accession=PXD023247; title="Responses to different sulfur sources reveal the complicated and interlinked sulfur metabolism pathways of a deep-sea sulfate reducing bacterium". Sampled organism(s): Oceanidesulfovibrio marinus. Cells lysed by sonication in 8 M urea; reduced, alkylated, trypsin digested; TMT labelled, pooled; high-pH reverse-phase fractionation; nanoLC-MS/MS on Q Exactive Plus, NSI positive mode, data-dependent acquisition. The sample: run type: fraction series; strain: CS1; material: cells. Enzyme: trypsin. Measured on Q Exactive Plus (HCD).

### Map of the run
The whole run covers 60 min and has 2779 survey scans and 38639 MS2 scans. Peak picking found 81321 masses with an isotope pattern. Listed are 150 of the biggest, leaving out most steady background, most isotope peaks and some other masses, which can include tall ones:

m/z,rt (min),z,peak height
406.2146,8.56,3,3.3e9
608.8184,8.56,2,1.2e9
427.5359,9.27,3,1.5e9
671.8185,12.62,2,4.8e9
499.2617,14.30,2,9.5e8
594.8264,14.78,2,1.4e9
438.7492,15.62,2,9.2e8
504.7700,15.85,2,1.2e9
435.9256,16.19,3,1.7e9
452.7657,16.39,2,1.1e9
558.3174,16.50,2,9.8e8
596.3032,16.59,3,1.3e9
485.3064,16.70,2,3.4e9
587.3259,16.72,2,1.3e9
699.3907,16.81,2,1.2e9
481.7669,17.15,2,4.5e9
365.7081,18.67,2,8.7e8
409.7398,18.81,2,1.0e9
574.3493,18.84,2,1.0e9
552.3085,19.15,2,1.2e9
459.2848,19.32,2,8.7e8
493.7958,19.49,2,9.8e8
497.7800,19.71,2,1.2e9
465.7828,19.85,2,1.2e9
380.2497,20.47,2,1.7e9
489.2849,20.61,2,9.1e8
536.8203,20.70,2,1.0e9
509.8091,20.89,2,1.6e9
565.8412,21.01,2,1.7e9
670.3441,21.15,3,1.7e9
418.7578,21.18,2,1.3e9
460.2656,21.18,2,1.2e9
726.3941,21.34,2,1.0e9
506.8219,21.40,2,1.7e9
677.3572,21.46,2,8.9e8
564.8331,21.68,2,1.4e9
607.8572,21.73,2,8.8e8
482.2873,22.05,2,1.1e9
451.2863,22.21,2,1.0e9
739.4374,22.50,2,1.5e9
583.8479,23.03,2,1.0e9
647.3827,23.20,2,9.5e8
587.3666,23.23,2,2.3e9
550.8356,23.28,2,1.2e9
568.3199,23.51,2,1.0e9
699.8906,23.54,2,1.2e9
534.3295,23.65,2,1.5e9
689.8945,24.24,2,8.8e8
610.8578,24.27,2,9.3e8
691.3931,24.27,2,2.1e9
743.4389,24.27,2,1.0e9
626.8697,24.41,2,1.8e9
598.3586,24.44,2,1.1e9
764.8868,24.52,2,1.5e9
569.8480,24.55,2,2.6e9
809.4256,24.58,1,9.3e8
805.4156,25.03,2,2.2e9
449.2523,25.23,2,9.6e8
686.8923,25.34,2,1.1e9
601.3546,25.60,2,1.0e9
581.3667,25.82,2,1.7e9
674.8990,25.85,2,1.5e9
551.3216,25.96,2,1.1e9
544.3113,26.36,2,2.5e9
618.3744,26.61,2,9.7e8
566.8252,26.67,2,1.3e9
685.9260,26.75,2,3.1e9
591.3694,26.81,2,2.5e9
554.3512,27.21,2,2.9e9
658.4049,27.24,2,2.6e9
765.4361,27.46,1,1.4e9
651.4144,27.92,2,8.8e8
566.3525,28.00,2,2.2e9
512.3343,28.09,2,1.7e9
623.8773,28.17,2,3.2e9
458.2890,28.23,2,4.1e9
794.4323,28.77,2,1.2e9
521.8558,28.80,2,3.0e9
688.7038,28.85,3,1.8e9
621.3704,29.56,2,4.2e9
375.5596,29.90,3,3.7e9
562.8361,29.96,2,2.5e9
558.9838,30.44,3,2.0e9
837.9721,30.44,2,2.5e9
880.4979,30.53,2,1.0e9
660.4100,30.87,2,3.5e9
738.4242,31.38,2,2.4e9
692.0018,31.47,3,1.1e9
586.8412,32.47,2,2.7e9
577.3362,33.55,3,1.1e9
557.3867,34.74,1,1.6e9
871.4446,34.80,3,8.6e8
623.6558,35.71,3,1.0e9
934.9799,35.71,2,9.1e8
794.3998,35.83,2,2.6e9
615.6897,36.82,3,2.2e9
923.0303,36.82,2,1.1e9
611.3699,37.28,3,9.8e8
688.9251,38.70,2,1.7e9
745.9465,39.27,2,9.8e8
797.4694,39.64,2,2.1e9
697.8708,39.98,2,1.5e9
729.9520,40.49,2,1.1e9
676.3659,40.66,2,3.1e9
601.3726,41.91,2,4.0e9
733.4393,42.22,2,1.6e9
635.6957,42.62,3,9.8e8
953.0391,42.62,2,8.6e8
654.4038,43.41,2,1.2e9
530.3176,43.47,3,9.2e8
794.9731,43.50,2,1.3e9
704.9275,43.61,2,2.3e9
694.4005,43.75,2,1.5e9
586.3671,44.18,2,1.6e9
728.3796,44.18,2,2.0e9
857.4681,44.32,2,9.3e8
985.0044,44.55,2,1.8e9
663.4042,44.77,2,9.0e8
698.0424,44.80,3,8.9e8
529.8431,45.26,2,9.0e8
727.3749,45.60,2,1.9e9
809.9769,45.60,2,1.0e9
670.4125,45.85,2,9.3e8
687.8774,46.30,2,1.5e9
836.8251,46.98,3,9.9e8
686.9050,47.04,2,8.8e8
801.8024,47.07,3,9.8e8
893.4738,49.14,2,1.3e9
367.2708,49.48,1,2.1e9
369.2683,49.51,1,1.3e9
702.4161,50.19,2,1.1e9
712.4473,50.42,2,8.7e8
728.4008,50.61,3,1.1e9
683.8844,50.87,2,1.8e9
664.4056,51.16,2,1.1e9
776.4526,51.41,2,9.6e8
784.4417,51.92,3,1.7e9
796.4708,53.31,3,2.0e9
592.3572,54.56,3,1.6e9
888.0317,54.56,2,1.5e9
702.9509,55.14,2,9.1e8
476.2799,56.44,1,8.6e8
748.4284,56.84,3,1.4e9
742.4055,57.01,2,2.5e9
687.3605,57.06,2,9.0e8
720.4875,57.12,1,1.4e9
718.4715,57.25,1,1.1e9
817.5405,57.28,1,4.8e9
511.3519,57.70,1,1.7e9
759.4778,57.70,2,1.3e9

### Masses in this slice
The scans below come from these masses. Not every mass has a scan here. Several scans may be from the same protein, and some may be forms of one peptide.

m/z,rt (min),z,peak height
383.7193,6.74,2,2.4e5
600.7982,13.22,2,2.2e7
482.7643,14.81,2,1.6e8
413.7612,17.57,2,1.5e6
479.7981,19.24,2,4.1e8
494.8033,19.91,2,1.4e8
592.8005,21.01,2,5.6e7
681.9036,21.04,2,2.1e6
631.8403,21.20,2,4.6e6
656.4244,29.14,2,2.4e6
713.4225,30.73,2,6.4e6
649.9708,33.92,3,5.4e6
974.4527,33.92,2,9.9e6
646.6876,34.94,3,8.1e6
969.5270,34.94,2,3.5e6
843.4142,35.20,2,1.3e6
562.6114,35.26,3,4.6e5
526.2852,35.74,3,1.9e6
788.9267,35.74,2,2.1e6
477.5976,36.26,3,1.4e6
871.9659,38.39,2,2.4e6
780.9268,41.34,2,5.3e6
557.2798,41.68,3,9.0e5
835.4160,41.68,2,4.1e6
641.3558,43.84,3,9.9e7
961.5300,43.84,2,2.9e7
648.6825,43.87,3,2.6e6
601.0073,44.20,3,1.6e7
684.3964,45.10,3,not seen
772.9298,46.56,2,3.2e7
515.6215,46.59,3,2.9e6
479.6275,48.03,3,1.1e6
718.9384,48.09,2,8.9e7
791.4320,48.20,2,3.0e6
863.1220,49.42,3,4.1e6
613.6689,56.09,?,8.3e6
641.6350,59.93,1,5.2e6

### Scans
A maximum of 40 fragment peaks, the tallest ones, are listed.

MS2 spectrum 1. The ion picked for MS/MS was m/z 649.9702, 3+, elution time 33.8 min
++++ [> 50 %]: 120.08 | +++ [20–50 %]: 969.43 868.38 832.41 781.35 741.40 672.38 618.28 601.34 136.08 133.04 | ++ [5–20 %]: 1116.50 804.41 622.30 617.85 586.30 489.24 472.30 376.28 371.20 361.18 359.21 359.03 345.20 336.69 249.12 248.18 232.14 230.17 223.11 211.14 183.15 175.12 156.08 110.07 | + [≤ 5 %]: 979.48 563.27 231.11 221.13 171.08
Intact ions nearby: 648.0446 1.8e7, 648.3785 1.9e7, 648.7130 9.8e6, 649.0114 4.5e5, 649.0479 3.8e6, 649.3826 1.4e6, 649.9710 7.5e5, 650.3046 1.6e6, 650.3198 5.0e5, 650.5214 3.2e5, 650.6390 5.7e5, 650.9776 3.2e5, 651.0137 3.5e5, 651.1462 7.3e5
Candidate: [+229.1629]-ELEAC[+57.0215]FTSYEQEGR
Confidence: firm, 99%
Fragment assignments: 120.08: immonium F, 133.04: immonium C(cam), 136.08: immonium Y, 175.12: y1, 221.13: internal-FT-CO, 230.17: cleaved tag, 231.11: internal-FT-H2O, 232.14: y2, 249.12: internal-FT, 359.21: b1, 361.18: y3, 472.30: b2, 489.24: y4, 601.34: b3, 618.28: y5, 672.38: b4, 781.35: y6, 804.41: a5, 832.41: b5, 868.38: y7, 969.43: y8, 979.48: b6, 1116.50: y9

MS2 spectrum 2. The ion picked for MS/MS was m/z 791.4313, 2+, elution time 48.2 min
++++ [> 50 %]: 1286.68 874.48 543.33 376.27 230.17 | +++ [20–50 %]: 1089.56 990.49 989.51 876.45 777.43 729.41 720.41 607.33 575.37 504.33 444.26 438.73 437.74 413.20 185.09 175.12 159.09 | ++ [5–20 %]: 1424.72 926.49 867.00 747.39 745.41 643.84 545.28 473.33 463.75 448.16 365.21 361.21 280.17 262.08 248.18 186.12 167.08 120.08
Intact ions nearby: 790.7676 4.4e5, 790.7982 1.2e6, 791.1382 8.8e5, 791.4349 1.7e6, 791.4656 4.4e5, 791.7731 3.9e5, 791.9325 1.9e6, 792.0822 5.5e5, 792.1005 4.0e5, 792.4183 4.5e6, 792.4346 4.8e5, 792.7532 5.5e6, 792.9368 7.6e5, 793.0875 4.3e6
Candidate: [+229.1629]-MTTLTPLSAFDR
Confidence: good, 90%
Fragment assignments: 120.08: immonium F, 175.12: y1, 230.17: cleaved tag, 361.21: b1, 777.43: b5, 874.48: b6
Probable second peptide in the scan: [+229.1629]-DVVWM[+15.9949]NVPSIDPSDAQK[+229.1629], 3+, precursor 792.42. Ions: 376.27: y1, 444.26: b2, 504.33: y2, 543.33: b3, 575.37: y3, 729.41: b4, 876.45: b5, 989.51: y7, 990.49: b6, 1089.56: b7, 1286.68: y10

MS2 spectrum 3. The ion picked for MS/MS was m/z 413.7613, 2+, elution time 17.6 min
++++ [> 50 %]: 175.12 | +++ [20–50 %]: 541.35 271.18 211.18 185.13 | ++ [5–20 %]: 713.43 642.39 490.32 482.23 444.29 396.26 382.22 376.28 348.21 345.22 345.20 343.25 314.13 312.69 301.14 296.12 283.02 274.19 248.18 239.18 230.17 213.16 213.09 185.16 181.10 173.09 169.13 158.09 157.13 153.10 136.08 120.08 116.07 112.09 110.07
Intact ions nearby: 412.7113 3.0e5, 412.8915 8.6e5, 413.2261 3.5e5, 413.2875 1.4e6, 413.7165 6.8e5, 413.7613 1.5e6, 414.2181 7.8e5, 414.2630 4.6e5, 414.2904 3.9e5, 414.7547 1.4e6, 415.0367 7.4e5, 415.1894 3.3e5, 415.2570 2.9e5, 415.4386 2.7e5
Candidate: LATPVAVR
Confidence: firm, 99%
Fragment assignments: 112.09: immonium R-NH3, 157.13: a2, 158.09: y1-NH3, 173.09: internal-AT, 175.12: y1, 185.13: b2, 271.18: y5++, 274.19: y2, 312.69: y6-H2O++, 345.22: y3, 348.21: y7-H2O++, 444.29: y4, 541.35: y5, 642.39: y6, 713.43: y7

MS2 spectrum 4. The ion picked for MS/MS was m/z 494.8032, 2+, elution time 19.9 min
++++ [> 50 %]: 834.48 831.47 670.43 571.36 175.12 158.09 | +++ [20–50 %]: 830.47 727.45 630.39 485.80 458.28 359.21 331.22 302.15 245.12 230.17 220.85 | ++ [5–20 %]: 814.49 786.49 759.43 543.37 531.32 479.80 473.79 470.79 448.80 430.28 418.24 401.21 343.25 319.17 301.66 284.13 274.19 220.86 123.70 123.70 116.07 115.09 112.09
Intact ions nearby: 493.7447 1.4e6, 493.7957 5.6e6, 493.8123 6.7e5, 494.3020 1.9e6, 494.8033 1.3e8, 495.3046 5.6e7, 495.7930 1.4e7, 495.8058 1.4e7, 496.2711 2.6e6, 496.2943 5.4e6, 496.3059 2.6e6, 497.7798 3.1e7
Candidate: [+229.1629]-EVLVGSR
Confidence: firm, 99%
Fragment assignments: 112.09: immonium R-NH3, 158.09: y1-NH3, 175.12: y1, 230.17: cleaved tag, 245.12: y2-NH3, 302.15: y3-NH3, 319.17: y3, 331.22: a1, 359.21: b1, 401.21: y4-NH3, 418.24: y4, 430.28: a2, 458.28: b2, 485.80: precursor-H2O++, 531.32: y5, 543.37: a3, 571.36: b3, 630.39: y6, 670.43: b4, 727.45: b5, 786.49: a6, 814.49: b6

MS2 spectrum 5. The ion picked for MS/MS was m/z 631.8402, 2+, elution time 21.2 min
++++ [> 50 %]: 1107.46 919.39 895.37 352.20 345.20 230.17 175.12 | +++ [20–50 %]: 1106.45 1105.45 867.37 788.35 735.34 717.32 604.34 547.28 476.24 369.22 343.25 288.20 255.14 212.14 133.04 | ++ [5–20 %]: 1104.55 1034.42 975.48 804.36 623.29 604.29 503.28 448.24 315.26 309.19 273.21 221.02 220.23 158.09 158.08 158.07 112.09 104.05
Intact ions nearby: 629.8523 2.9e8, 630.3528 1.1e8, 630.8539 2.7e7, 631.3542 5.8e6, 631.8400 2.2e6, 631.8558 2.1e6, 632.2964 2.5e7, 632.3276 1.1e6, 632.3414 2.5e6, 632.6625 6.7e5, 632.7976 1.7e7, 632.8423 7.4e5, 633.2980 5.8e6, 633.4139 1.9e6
Candidate: [+229.1629]-ISAC[+57.0215]NAELR
Confidence: good, 90%
Fragment assignments: 112.09: immonium R-NH3, 133.04: immonium C(cam), 158.09: y1-NH3, 175.12: y1, 230.17: cleaved tag, 288.20: y2, 315.26: a1, 343.25: b1, 975.48: b7
Probable second peptide in the scan: [+229.1629]-DMAGMC[+57.0215]PPR, 2+, precursor 632.30. Ions: 369.22: y3, 476.24: b2, 547.28: b3, 717.32: y6, 735.34: b5, 788.35: y7, 895.37: b6, 919.39: y8

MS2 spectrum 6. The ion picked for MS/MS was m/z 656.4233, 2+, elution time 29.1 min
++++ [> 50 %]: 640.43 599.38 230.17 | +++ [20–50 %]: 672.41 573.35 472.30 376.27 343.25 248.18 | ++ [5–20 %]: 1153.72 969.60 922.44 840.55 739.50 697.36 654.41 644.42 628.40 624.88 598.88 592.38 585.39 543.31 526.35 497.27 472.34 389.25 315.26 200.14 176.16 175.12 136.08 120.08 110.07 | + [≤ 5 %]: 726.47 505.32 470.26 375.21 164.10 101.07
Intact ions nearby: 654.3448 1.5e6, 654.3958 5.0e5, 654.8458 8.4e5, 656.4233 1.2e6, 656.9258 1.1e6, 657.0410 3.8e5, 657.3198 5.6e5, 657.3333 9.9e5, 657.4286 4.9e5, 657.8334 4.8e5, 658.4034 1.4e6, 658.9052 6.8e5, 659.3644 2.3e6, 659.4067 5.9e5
Candidate: none found

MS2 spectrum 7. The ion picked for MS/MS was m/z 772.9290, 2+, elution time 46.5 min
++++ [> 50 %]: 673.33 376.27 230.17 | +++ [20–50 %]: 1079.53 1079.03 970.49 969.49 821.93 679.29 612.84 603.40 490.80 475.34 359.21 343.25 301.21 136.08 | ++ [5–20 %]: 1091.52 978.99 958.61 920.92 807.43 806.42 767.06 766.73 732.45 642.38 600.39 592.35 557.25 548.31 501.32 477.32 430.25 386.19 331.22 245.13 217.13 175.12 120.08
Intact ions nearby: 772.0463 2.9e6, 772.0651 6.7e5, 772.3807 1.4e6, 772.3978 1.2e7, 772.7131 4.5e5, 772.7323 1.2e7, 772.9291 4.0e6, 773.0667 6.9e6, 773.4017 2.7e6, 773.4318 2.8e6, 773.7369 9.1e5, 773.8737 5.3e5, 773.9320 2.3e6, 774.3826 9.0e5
Candidate: [+229.1629]-AIELLQGGMPMR
Confidence: tentative, 60%
Fragment assignments: 175.12: y1, 230.17: cleaved tag, 301.21: b1, 386.19: y3-NH3

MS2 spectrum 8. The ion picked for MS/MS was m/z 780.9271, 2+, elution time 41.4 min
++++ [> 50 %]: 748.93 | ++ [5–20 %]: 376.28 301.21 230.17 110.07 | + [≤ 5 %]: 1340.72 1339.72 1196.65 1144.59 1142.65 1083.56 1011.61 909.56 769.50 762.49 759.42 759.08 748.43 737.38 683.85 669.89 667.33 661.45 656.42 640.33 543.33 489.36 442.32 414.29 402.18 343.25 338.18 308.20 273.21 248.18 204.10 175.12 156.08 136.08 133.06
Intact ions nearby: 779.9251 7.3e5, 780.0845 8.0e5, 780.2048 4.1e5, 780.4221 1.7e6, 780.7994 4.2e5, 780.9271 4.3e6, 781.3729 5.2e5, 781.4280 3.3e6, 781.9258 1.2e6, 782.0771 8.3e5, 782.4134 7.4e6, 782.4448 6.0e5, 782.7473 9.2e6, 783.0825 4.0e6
Candidate: [+229.1629]-AIELLQGGMPM[+15.9949]R
Confidence: good, 90%
Fragment assignments: 175.12: y1, 230.17: cleaved tag, 273.21: a1, 301.21: b1, 402.18: y3-NH3, 414.29: b2, 543.33: b3, 656.42: b4, 748.93: precursor-CH4SO++, 769.50: b5, 1011.61: b8, 1083.56: y10-CH4SO, 1142.65: b9, 1196.65: y11-CH4SO

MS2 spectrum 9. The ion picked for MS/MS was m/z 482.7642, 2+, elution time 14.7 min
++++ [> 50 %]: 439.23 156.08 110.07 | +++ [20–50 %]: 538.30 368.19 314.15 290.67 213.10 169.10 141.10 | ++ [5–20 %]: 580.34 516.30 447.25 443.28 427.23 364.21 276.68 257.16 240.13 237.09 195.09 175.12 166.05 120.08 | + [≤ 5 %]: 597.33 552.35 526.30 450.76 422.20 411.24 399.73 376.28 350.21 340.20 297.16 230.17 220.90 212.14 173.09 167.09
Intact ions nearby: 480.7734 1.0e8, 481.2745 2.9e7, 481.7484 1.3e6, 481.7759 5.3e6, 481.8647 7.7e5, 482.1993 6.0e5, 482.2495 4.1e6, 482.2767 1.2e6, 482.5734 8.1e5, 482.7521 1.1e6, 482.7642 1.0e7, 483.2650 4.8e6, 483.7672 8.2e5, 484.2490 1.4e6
Candidate: unassigned

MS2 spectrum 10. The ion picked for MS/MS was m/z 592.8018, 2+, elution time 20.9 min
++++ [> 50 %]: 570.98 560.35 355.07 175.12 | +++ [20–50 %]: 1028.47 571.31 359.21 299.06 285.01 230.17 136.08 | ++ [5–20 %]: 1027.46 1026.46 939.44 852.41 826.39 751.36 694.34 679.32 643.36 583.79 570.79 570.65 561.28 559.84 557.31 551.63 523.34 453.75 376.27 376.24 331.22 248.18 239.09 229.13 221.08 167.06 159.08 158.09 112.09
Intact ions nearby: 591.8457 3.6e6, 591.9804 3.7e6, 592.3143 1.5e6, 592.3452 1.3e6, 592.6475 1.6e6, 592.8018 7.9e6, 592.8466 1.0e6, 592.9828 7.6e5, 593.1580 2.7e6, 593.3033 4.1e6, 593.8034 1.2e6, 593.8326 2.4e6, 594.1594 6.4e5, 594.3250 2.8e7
Candidate: [+229.1629]-EFGMGTSAR
Confidence: firm, 99%
Fragment assignments: 112.09: immonium R-NH3, 158.09: y1-NH3, 175.12: y1, 229.13: y2-NH3, 230.17: cleaved tag, 331.22: a1, 359.21: b1, 583.79: precursor-H2O++, 679.32: y7, 694.34: b4, 751.36: b5, 826.39: y8, 852.41: b6, 939.44: b7

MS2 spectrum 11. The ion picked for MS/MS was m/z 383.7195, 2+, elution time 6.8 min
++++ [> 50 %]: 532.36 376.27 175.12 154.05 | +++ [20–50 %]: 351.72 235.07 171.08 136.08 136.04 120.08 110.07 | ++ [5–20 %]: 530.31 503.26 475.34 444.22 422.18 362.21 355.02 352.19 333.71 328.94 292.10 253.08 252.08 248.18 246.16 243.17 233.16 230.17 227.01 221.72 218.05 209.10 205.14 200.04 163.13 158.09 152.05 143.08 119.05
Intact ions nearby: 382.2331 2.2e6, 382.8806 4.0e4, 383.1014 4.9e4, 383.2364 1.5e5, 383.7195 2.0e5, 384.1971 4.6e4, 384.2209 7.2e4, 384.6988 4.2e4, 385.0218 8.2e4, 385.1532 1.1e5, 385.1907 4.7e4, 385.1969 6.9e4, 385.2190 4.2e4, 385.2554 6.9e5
Candidate: unknown

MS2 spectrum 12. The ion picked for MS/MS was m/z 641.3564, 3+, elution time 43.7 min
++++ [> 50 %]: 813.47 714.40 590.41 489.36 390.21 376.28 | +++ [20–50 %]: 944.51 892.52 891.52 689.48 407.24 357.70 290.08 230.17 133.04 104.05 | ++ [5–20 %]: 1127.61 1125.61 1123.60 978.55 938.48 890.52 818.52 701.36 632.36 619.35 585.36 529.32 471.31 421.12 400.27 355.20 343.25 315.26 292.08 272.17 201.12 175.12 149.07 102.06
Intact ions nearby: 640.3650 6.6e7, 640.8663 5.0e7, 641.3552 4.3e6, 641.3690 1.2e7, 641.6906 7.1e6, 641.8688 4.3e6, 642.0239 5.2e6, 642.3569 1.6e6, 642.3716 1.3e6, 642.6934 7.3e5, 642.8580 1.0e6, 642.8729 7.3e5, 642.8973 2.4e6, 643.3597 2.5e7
Candidate: [+229.1629]-VAANEVMC[+57.0215]EVTLK[+229.1629]
Confidence: firm, 99%
Fragment assignments: 102.06: immonium E, 104.05: immonium M, 133.04: immonium C(cam), 201.12: internal-VT, 230.17: cleaved tag, 290.08: internal-C[+57.0215]E, 292.08: internal-MC[+57.0215], 376.28: y1, 400.27: b2, 421.12: internal-MC[+57.0215]E, 471.31: b3, 489.36: y2, 585.36: b4, 590.41: y3, 689.48: y4, 714.40: b5, 813.47: b6, 818.52: y5, 944.51: b7, 978.55: y6

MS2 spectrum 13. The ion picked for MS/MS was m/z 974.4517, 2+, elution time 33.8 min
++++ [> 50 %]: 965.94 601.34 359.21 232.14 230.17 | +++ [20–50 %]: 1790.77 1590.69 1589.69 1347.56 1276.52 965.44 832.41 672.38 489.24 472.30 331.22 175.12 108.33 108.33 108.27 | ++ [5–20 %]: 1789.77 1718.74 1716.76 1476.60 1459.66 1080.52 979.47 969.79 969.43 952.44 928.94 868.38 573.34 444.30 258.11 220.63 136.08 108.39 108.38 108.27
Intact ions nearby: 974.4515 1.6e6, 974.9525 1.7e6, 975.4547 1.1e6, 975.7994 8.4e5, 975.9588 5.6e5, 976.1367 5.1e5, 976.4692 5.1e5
The same neutral mass as scan 1, in a different charge state and at about the same time. The peaks in common include scan 1's b4, b5, b6, y1, y2, y4, y7 and y8.
Candidate: [+229.1629]-ELEAC[+57.0215]FTSYEQEGR
Confidence: firm, 99%
Fragment assignments: 136.08: immonium Y, 175.12: y1, 230.17: cleaved tag, 232.14: y2, 258.11: internal-EQ, 331.22: a1, 359.21: b1, 444.30: a2, 472.30: b2, 489.24: y4, 573.34: a3, 601.34: b3, 672.38: b4, 832.41: b5, 868.38: y7, 965.44: precursor-H2O++, 965.94: precursor-NH3++, 969.43: y8, 979.47: b6, 1080.52: b7, 1276.52: y10, 1347.56: y11, 1459.66: b10, 1476.60: y12, 1589.69: y13, 1590.69: y13 isotope, 1716.76: b12

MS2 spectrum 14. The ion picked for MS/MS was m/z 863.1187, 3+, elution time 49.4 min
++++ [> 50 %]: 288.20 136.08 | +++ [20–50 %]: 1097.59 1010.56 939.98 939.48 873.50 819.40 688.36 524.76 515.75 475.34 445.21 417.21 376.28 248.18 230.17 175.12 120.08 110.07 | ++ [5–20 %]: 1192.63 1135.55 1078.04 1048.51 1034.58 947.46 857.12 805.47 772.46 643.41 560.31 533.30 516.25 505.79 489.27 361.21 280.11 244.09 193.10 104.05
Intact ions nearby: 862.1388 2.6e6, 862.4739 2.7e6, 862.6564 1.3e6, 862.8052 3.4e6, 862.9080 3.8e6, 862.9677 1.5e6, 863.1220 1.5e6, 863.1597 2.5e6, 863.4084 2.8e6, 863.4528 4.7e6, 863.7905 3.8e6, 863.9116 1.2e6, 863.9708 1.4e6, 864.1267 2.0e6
Candidate: [+229.1629]-MQAQMQTLDTLSHTELIELR
Confidence: firm, 99%
Fragment assignments: 104.05: immonium M, 110.07: immonium H, 175.12: y1, 230.17: cleaved tag, 288.20: y2, 361.21: b1, 489.27: b2, 505.79: y8++, 560.31: b3, 643.41: y5, 688.36: b4, 772.46: y6, 819.40: b5, 857.12: precursor-H2O+++, 873.50: y7, 947.46: b6, 1010.56: y8, 1048.51: b7, 1097.59: y9

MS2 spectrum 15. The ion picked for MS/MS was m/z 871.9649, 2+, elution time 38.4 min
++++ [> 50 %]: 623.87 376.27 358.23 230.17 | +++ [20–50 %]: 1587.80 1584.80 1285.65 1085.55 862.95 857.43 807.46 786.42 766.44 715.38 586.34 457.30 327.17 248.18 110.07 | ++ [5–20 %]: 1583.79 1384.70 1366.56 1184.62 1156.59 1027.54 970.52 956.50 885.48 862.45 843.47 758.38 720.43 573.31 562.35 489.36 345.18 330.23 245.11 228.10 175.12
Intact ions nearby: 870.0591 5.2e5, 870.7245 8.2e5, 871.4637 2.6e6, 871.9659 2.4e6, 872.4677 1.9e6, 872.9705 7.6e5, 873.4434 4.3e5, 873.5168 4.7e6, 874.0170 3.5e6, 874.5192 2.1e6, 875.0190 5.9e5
Candidate: SASVLTVDYSC[+57.0215]ALK[+229.1629]
Confidence: firm, 99%
Fragment assignments: 228.10: b3-H2O, 230.17: cleaved tag, 327.17: b4-H2O, 345.18: b4, 376.27: y1, 489.36: y2, 720.43: y4, 807.46: y5, 862.95: precursor-H2O++, 970.52: y6, 1085.55: y7, 1184.62: y8

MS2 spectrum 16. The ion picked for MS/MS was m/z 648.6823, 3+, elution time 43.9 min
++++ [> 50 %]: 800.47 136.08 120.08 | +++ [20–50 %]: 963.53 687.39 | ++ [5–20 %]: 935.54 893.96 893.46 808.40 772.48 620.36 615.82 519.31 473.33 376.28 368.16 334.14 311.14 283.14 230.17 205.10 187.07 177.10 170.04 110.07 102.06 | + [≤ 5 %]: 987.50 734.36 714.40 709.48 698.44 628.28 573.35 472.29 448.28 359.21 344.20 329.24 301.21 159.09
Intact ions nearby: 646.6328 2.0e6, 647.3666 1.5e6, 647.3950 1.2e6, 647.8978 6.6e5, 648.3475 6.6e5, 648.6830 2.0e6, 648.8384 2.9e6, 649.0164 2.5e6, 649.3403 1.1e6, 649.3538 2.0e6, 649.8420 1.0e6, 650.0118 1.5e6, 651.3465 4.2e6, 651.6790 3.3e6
Candidate: unidentified

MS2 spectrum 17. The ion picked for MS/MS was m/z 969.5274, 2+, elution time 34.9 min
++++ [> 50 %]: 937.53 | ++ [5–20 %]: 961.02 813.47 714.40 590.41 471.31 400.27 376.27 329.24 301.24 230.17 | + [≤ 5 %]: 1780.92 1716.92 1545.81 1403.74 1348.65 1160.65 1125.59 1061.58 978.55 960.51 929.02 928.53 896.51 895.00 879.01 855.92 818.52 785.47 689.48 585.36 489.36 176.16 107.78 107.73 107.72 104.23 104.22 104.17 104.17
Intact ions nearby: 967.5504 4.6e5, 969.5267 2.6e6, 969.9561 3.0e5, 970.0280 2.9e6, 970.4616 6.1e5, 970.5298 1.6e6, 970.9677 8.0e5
Against scan 12, the neutral mass is about 15.99 Da heavier. The peaks in common include scan 12's b5, b6, y1, y2, y3, y4, y5 and y6.
Candidate: [+229.1629]-VAANEVM[+15.9949]C[+57.0215]EVTLK[+229.1629]
Confidence: firm, 99%
Fragment assignments: 230.17: cleaved tag, 301.24: a1, 329.24: b1, 376.27: y1, 400.27: b2, 471.31: b3, 489.36: y2, 585.36: b4, 590.41: y3, 689.48: y4, 714.40: b5, 785.47: a6, 813.47: b6, 818.52: y5, 896.51: b7-CH4SO, 937.53: precursor-CH4SO++, 961.02: precursor-NH3++, 978.55: y6, 1061.58: y7-CH4SO, 1125.59: y7, 1160.65: y8-CH4SO, 1348.65: b10, 1403.74: y10-CH4SO, 1545.81: y12-CH4SO

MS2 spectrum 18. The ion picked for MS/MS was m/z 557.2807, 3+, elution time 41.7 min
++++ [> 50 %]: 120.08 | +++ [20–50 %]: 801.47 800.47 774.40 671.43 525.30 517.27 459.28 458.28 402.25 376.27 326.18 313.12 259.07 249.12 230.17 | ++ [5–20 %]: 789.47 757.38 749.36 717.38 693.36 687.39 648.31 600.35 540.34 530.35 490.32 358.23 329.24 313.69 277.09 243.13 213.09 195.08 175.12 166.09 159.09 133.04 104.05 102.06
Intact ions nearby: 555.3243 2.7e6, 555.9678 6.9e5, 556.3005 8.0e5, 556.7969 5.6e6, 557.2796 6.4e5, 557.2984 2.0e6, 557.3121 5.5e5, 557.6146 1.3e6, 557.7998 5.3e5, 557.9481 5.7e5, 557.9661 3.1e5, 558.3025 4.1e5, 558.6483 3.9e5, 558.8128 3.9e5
Candidate: [+229.1629]-VEVC[+57.0215]GFTMN[+0.9840]GIGR
Confidence: firm, 99%
Fragment assignments: 102.06: immonium E, 104.05: immonium M, 120.08: immonium F, 133.04: immonium C(cam), 175.12: y1, 230.17: cleaved tag, 329.24: b1, 402.25: y4, 458.28: b2, 517.27: y5, 648.31: y6, 717.38: b4, 749.36: y7, 774.40: b5

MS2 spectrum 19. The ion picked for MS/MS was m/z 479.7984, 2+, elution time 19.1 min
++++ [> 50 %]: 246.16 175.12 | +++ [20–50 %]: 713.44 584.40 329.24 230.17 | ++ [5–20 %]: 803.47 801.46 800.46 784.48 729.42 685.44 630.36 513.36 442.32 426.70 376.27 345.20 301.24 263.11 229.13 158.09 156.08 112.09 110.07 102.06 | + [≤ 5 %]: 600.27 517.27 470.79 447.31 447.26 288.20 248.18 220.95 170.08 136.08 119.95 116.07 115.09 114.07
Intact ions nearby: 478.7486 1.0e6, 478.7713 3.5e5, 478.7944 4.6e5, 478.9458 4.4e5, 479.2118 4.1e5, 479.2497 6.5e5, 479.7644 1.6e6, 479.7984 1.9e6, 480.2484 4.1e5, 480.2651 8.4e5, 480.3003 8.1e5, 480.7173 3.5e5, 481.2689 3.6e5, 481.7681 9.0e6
Candidate: [+229.1629]-VLAAEAR
Confidence: firm, 99%
Fragment assignments: 102.06: immonium E, 112.09: immonium R-NH3, 158.09: y1-NH3, 175.12: y1, 229.13: y2-NH3, 230.17: cleaved tag, 246.16: y2, 301.24: a1, 329.24: b1, 442.32: b2, 470.79: precursor-H2O++, 513.36: b3, 517.27: y5, 584.40: b4, 630.36: y6, 685.44: a5, 713.44: b5, 784.48: b6

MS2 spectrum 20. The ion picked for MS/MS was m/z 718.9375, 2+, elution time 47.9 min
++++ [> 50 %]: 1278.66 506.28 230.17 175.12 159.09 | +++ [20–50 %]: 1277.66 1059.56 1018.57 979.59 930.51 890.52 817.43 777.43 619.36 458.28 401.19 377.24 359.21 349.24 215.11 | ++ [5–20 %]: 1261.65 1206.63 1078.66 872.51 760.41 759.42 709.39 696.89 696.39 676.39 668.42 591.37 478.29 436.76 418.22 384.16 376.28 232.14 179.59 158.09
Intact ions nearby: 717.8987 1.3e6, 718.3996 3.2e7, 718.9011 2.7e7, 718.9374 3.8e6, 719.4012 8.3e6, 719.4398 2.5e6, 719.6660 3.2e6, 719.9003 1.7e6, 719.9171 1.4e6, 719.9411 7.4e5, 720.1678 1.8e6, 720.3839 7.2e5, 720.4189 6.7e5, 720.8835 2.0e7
Candidate: [+229.1629]-EVPLPVEVIGR
Confidence: firm, 99%
Fragment assignments: 158.09: y1-NH3, 175.12: y1, 215.11: y2-NH3, 230.17: cleaved tag, 232.14: y2, 359.21: b1, 458.28: b2, 668.42: b4, 979.59: y9, 1078.66: y10

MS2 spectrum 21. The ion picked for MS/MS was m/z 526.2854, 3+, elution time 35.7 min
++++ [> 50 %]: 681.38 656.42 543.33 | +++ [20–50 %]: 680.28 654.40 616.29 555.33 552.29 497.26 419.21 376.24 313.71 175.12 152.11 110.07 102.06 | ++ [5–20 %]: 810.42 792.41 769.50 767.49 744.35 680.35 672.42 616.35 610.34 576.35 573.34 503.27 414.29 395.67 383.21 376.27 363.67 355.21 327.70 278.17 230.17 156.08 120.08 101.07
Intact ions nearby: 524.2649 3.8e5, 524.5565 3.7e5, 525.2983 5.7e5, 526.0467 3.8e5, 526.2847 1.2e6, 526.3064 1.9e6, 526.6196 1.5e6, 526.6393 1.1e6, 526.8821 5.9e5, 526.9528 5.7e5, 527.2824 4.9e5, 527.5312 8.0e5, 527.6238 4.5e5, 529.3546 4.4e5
Relative to scan 8, the neutral mass is about 15.99 Da heavier. Recurring here: scan 8's b2, b3, b4, b5 and y1.
Candidate: [+229.1629]-AIELLQGGM[+15.9949]PM[+15.9949]R
Confidence: firm, 99%
Fragment assignments: 101.07: immonium Q, 102.06: immonium E, 175.12: y1, 230.17: cleaved tag, 355.21: y3-CH4SO, 414.29: b2, 419.21: y3, 543.33: b3, 616.29: y6-CH4SO, 656.42: b4, 680.28: y6, 744.35: y7-CH4SO, 769.50: b5

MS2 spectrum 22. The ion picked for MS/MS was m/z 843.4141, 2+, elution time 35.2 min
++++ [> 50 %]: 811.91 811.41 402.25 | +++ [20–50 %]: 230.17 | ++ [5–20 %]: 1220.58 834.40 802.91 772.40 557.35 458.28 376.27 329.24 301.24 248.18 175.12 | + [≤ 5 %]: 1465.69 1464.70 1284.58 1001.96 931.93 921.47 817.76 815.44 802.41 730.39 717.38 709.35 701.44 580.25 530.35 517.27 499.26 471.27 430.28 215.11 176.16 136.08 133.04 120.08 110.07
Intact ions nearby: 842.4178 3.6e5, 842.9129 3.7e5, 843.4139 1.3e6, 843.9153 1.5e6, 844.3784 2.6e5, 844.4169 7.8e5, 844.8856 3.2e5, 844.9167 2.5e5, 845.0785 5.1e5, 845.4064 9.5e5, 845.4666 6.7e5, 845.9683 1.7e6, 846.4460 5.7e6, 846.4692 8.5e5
Against scan 18, this peptide measures about 15.99 Da heavier. Recurring here: scan 18's b1, b2, b4, y1, y4 and y5.
Candidate: [+229.1629]-VEVC[+57.0215]GFTM[+15.9949]N[+0.9840]GIGR
Confidence: firm, 99%
Fragment assignments: 120.08: immonium F, 133.04: immonium C(cam), 175.12: y1, 215.11: y2-NH3, 230.17: cleaved tag, 301.24: a1, 329.24: b1, 402.25: y4, 430.28: a2, 458.28: b2, 517.27: y5, 557.35: b3, 717.38: b4, 811.41: precursor-CH4SO++, 811.91: precursor-CH4SO++ isotope, 921.47: b6, 1220.58: b9-CH4SO, 1284.58: b9

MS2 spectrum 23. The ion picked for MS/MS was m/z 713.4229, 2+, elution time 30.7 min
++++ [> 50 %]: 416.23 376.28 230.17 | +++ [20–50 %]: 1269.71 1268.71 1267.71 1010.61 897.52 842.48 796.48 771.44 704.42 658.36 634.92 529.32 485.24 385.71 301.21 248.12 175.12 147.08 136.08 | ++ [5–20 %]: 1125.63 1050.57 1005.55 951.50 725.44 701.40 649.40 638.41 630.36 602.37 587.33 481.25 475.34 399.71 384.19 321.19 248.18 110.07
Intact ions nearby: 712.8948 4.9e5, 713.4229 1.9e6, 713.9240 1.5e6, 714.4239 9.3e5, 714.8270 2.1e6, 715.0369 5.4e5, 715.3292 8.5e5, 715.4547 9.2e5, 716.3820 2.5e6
Candidate: [+229.1629]-ADITASYVK[+229.1629]
Confidence: firm, 99%
Fragment assignments: 136.08: immonium Y, 230.17: cleaved tag, 301.21: b1, 376.28: y1, 416.23: b2, 475.34: y2, 529.32: b3, 602.37: a4, 630.36: b4, 638.41: y3, 701.40: b5, 704.42: precursor-H2O++, 725.44: y4, 796.48: y5, 897.52: y6, 951.50: b7, 1010.61: y7, 1050.57: b8, 1125.63: y8

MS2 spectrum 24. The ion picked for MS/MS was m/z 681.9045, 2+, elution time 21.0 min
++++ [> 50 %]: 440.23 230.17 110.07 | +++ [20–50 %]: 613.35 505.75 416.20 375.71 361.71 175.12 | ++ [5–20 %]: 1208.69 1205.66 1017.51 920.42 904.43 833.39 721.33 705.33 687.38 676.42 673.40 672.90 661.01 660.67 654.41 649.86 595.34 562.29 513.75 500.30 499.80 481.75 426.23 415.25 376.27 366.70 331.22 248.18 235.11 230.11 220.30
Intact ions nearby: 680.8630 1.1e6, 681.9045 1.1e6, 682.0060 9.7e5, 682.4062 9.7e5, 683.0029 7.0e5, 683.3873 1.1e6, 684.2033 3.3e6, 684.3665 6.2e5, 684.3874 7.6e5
Candidate: [+229.1629]-TLQDVNSK[+229.1629]
Confidence: good, 90%
Fragment assignments: 230.17: cleaved tag, 331.22: b1, 376.27: y1, 672.90: precursor-H2O++, 673.40: precursor-NH3++, 676.42: y4, 687.38: b4
Probable second peptide in the scan: [+229.1629]-NAPTHEM[+15.9949]LAQASEWGR, 3+, precursor 681.67. Ions: 175.12: y1, 415.25: b2, 613.35: b4, 705.33: y6, 833.39: y7, 904.43: y8, 1017.51: y9

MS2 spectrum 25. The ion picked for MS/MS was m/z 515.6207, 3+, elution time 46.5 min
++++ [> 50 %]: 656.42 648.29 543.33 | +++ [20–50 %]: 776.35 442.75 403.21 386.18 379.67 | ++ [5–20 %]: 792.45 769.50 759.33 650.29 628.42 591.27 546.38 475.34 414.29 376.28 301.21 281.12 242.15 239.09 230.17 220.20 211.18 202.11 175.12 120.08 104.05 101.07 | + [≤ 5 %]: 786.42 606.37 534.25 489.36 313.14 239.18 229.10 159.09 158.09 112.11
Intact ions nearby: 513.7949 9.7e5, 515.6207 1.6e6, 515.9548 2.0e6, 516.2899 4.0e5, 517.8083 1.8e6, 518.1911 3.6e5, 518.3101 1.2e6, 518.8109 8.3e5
Against scan 8, this peptide measures about 16.00 Da lighter. Shared peaks include scan 8's b1, b2, b3, b4, b5 and y1.
Candidate: [+229.1629]-AIELLQGGMPMR
Confidence: firm, 99%
Fragment assignments: 101.07: immonium Q, 104.05: immonium M, 158.09: y1-NH3, 175.12: y1, 202.11: y3++, 229.10: internal-MP, 230.17: cleaved tag, 242.15: internal-LQ, 301.21: b1, 386.18: y3-NH3, 403.21: y3, 414.29: b2, 534.25: y4, 543.33: b3, 591.27: y5, 628.42: a4, 648.29: y6, 656.42: b4, 759.33: y7-NH3, 769.50: b5, 776.35: y7

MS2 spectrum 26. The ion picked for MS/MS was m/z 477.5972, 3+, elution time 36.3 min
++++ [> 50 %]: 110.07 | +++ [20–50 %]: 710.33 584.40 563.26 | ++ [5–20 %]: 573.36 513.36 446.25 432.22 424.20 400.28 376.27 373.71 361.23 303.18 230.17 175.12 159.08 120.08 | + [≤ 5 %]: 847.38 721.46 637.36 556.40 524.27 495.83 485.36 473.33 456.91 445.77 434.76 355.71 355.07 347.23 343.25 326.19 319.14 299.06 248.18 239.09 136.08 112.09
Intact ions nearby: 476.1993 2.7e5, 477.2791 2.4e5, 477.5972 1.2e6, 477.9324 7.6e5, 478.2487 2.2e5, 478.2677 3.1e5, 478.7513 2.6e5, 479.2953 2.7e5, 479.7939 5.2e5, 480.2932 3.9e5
Candidate: [+229.1629]-LGLAHFMEQR
Confidence: firm, 99%
Fragment assignments: 110.07: immonium H, 112.09: immonium R-NH3, 120.08: immonium F, 175.12: y1, 230.17: cleaved tag, 303.18: y2, 343.25: b1, 361.23: b5++, 400.28: b2, 424.20: y6++, 432.22: y3, 434.76: b6++, 485.36: a3, 513.36: b3, 556.40: a4, 563.26: y4, 584.40: b4, 710.33: y5, 721.46: b5, 847.38: y6

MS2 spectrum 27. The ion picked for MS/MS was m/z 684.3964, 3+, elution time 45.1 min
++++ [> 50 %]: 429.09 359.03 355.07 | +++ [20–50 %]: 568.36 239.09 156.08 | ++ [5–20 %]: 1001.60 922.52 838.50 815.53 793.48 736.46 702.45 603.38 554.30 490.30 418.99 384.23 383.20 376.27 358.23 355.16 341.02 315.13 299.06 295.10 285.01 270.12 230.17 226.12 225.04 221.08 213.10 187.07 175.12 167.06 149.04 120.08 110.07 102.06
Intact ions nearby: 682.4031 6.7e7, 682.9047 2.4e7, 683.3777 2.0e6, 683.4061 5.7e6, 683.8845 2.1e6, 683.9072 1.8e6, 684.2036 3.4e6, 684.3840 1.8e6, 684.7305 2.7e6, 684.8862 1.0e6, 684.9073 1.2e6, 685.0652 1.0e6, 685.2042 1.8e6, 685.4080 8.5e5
Candidate: [+229.1629]-QPLPAGEQGEIVLTTLR
Confidence: firm, 99%
Fragment assignments: 102.06: immonium E, 175.12: y1, 226.12: internal-PAG, 230.17: cleaved tag, 315.13: internal-GEQ, 355.16: internal-PAGE, 358.23: b1, 490.30: y4, 568.36: b3, 603.38: y5, 702.45: y6, 736.46: b5, 793.48: b6, 815.53: y7, 922.52: b7, 1001.60: y9

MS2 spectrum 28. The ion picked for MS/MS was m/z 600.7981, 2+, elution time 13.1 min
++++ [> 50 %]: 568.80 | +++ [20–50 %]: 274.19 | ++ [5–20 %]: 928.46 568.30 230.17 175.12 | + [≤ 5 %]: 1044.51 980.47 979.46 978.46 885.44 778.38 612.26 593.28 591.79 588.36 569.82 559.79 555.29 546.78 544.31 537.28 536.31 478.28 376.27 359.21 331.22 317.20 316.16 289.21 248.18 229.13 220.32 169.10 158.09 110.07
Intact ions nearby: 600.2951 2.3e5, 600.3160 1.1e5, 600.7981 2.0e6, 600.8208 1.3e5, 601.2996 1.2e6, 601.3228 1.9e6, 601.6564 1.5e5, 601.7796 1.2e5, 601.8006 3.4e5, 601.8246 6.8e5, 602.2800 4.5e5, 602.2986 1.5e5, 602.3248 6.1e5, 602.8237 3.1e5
Candidate: [+229.1629]-EFGM[+15.9949]GTSAR
Confidence: good, 90%
Fragment assignments: 158.09: y1-NH3, 175.12: y1, 229.13: y2-NH3, 230.17: cleaved tag, 316.16: y3-NH3, 331.22: a1, 359.21: b1, 478.28: a2, 568.80: precursor-CH4SO++, 591.79: precursor-H2O++, 778.38: y8-CH4SO

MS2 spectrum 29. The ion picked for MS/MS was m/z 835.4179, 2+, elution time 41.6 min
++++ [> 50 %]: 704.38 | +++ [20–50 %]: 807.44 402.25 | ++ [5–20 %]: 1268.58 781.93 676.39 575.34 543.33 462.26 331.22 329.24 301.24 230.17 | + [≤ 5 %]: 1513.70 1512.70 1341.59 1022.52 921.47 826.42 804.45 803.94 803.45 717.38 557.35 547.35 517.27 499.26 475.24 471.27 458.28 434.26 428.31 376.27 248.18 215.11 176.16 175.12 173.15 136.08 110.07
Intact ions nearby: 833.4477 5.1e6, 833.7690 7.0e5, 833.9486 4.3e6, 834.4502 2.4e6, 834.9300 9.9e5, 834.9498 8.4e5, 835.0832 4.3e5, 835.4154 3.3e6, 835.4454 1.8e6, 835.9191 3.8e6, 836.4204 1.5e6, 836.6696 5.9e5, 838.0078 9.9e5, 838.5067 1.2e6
Same neutral mass as scan 18, in a different charge state and at about the same time. Recurring here: scan 18's b1, b2, b4, y1, y4 and y5.
Candidate: [+229.1629]-VEVC[+57.0215]GFTMN[+0.9840]GIGR
Confidence: firm, 99%
Fragment assignments: 175.12: y1, 215.11: y2-NH3, 230.17: cleaved tag, 301.24: a1, 329.24: b1, 402.25: y4, 458.28: b2, 517.27: y5, 557.35: b3, 717.38: b4, 826.42: precursor-H2O++, 921.47: b6, 1022.52: b7, 1268.58: b9, 1341.59: y12

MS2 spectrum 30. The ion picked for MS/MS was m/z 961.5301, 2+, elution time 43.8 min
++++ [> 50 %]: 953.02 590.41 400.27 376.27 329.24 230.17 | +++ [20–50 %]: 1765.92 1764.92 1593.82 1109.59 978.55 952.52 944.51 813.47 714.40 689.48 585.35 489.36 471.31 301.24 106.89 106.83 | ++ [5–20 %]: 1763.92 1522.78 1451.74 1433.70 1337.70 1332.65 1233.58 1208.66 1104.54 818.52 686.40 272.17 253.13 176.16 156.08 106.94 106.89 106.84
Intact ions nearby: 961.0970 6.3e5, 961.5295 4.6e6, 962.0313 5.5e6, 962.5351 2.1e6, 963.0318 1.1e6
Same neutral mass as scan 12, at another charge and at about the same time. Recurring here: scan 12's b6, b7, y1, y2, y3, y4, y5 and y6.
Candidate: [+229.1629]-VAANEVMC[+57.0215]EVTLK[+229.1629]
Confidence: firm, 99%
Fragment assignments: 230.17: cleaved tag, 301.24: a1, 329.24: b1, 376.27: y1, 400.27: b2, 471.31: b3, 489.36: y2, 585.35: b4, 590.41: y3, 686.40: a5, 689.48: y4, 714.40: b5, 813.47: b6, 818.52: y5, 944.51: b7, 952.52: precursor-H2O++, 953.02: precursor-NH3++, 978.55: y6, 1104.54: b8, 1109.59: y7, 1208.66: y8, 1233.58: b9, 1332.65: b10, 1337.70: y9, 1433.70: b11, 1451.74: y10, 1522.78: y11, 1593.82: y12

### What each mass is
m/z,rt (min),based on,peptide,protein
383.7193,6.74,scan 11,unknown,-
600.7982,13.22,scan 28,[+229.1629]-EFGM[+15.9949]GTSAR,Molybdenum-pterin-binding protein (A0A6P1ZGM8)
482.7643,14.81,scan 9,unknown,-
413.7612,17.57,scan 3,LATPVAVR,P-type Zn(2+) transporter (A0ABX6NNJ6)
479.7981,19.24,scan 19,[+229.1629]-VLAAEAR,apt
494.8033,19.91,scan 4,[+229.1629]-EVLVGSR,P-type Zn(2+) transporter (A0ABX6NNJ6)
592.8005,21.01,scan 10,[+229.1629]-EFGMGTSAR,Molybdenum-pterin-binding protein (A0A6P1ZGM8)
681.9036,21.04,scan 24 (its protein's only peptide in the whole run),[+229.1629]-TLQDVNSK[+229.1629],ABC transporter substrate-binding protein (A0A6P1ZBF7) (rests on one peptide)
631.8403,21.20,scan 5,[+229.1629]-ISAC[+57.0215]NAELR,Phenylacetate--CoA ligase family protein (A0ABX6NH95)
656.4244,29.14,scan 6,unknown,-
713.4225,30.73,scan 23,[+229.1629]-ADITASYVK[+229.1629],Molybdenum-pterin-binding protein (A0A6P1ZGM8)
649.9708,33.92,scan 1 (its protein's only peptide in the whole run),[+229.1629]-ELEAC[+57.0215]FTSYEQEGR,Uncharacterized protein (A0ABX6NHJ4) (rests on one peptide)
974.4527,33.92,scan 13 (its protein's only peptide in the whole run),[+229.1629]-ELEAC[+57.0215]FTSYEQEGR,Uncharacterized protein (A0ABX6NHJ4) (rests on one peptide)
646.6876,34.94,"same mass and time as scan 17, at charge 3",[+229.1629]-VAANEVM[+15.9949]C[+57.0215]EVTLK[+229.1629],Molybdenum-pterin-binding protein (A0A6P1ZGM8)
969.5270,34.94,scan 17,[+229.1629]-VAANEVM[+15.9949]C[+57.0215]EVTLK[+229.1629],Molybdenum-pterin-binding protein (A0A6P1ZGM8)
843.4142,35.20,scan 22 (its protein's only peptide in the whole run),[+229.1629]-VEVC[+57.0215]GFTM[+15.9949]N[+0.9840]GIGR,Cell division ATP-binding protein FtsE (A0A6P1ZNH4) (rests on one peptide)
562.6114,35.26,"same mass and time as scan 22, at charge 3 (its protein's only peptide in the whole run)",[+229.1629]-VEVC[+57.0215]GFTM[+15.9949]N[+0.9840]GIGR,Cell division ATP-binding protein FtsE (A0A6P1ZNH4) (rests on one peptide)
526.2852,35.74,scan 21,[+229.1629]-AIELLQGGM[+15.9949]PM[+15.9949]R,Molybdenum-pterin-binding protein (A0A6P1ZGM8)
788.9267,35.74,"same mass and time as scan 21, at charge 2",[+229.1629]-AIELLQGGM[+15.9949]PM[+15.9949]R,Molybdenum-pterin-binding protein (A0A6P1ZGM8)
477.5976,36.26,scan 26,[+229.1629]-LGLAHFMEQR,P-type Zn(2+) transporter (A0ABX6NNJ6)
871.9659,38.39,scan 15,SASVLTVDYSC[+57.0215]ALK[+229.1629],P-type Zn(2+) transporter (A0ABX6NNJ6)
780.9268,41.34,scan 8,[+229.1629]-AIELLQGGMPM[+15.9949]R,Molybdenum-pterin-binding protein (A0A6P1ZGM8)
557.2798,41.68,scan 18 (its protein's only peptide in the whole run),[+229.1629]-VEVC[+57.0215]GFTMN[+0.9840]GIGR,Cell division ATP-binding protein FtsE (A0A6P1ZNH4) (rests on one peptide)
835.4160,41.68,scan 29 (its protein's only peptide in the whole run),[+229.1629]-VEVC[+57.0215]GFTMN[+0.9840]GIGR,Cell division ATP-binding protein FtsE (A0A6P1ZNH4) (rests on one peptide)
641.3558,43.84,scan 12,[+229.1629]-VAANEVMC[+57.0215]EVTLK[+229.1629],Molybdenum-pterin-binding protein (A0A6P1ZGM8)
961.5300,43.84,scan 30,[+229.1629]-VAANEVMC[+57.0215]EVTLK[+229.1629],Molybdenum-pterin-binding protein (A0A6P1ZGM8)
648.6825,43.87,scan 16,unknown,-
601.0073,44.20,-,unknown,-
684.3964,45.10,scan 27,[+229.1629]-QPLPAGEQGEIVLTTLR,Phenylacetate--CoA ligase family protein (A0ABX6NH95)
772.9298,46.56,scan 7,[+229.1629]-AIELLQGGMPMR (uncertain),"Molybdenum-pterin-binding protein (A0A6P1ZGM8), if the peptide is right"
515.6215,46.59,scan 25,[+229.1629]-AIELLQGGMPMR,Molybdenum-pterin-binding protein (A0A6P1ZGM8)
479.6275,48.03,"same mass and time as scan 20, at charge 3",[+229.1629]-EVPLPVEVIGR,Molybdenum-pterin-binding protein (A0A6P1ZGM8)
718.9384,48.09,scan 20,[+229.1629]-EVPLPVEVIGR,Molybdenum-pterin-binding protein (A0A6P1ZGM8)
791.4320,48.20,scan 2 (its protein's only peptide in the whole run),[+229.1629]-MTTLTPLSAFDR,Hsp20/alpha crystallin family protein (A0A6P1ZHT2) (rests on one peptide)
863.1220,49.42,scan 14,[+229.1629]-MQAQMQTLDTLSHTELIELR,Molybdenum-pterin-binding protein (A0A6P1ZGM8)
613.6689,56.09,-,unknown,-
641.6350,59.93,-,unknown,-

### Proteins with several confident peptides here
- Scans 3, 4, 15 and 26: 4 peptides of P-type Zn(2+) transporter (E8L03_08715, A0ABX6NNJ6). These scans cover residues 164-173, 329-350 and 461-467 of its 715 residues.
- Scans 5 and 27: 2 peptides of Phenylacetate--CoA ligase family protein (E8L03_11910, A0ABX6NH95). These scans cover residues 278-294 and 358-366 of its 447 residues.
- Scans 8, 10, 12, 14, 17, 20, 21, 23, 25, 28 and 30: 6 peptides of Molybdenum-pterin-binding protein (DQK91_11315, A0A6P1ZGM8). These scans cover residues 1-20, 131-141, 199-210, 221-229, 246-254 and 264-276 of its 387 residues. Scan 7 may belong here too.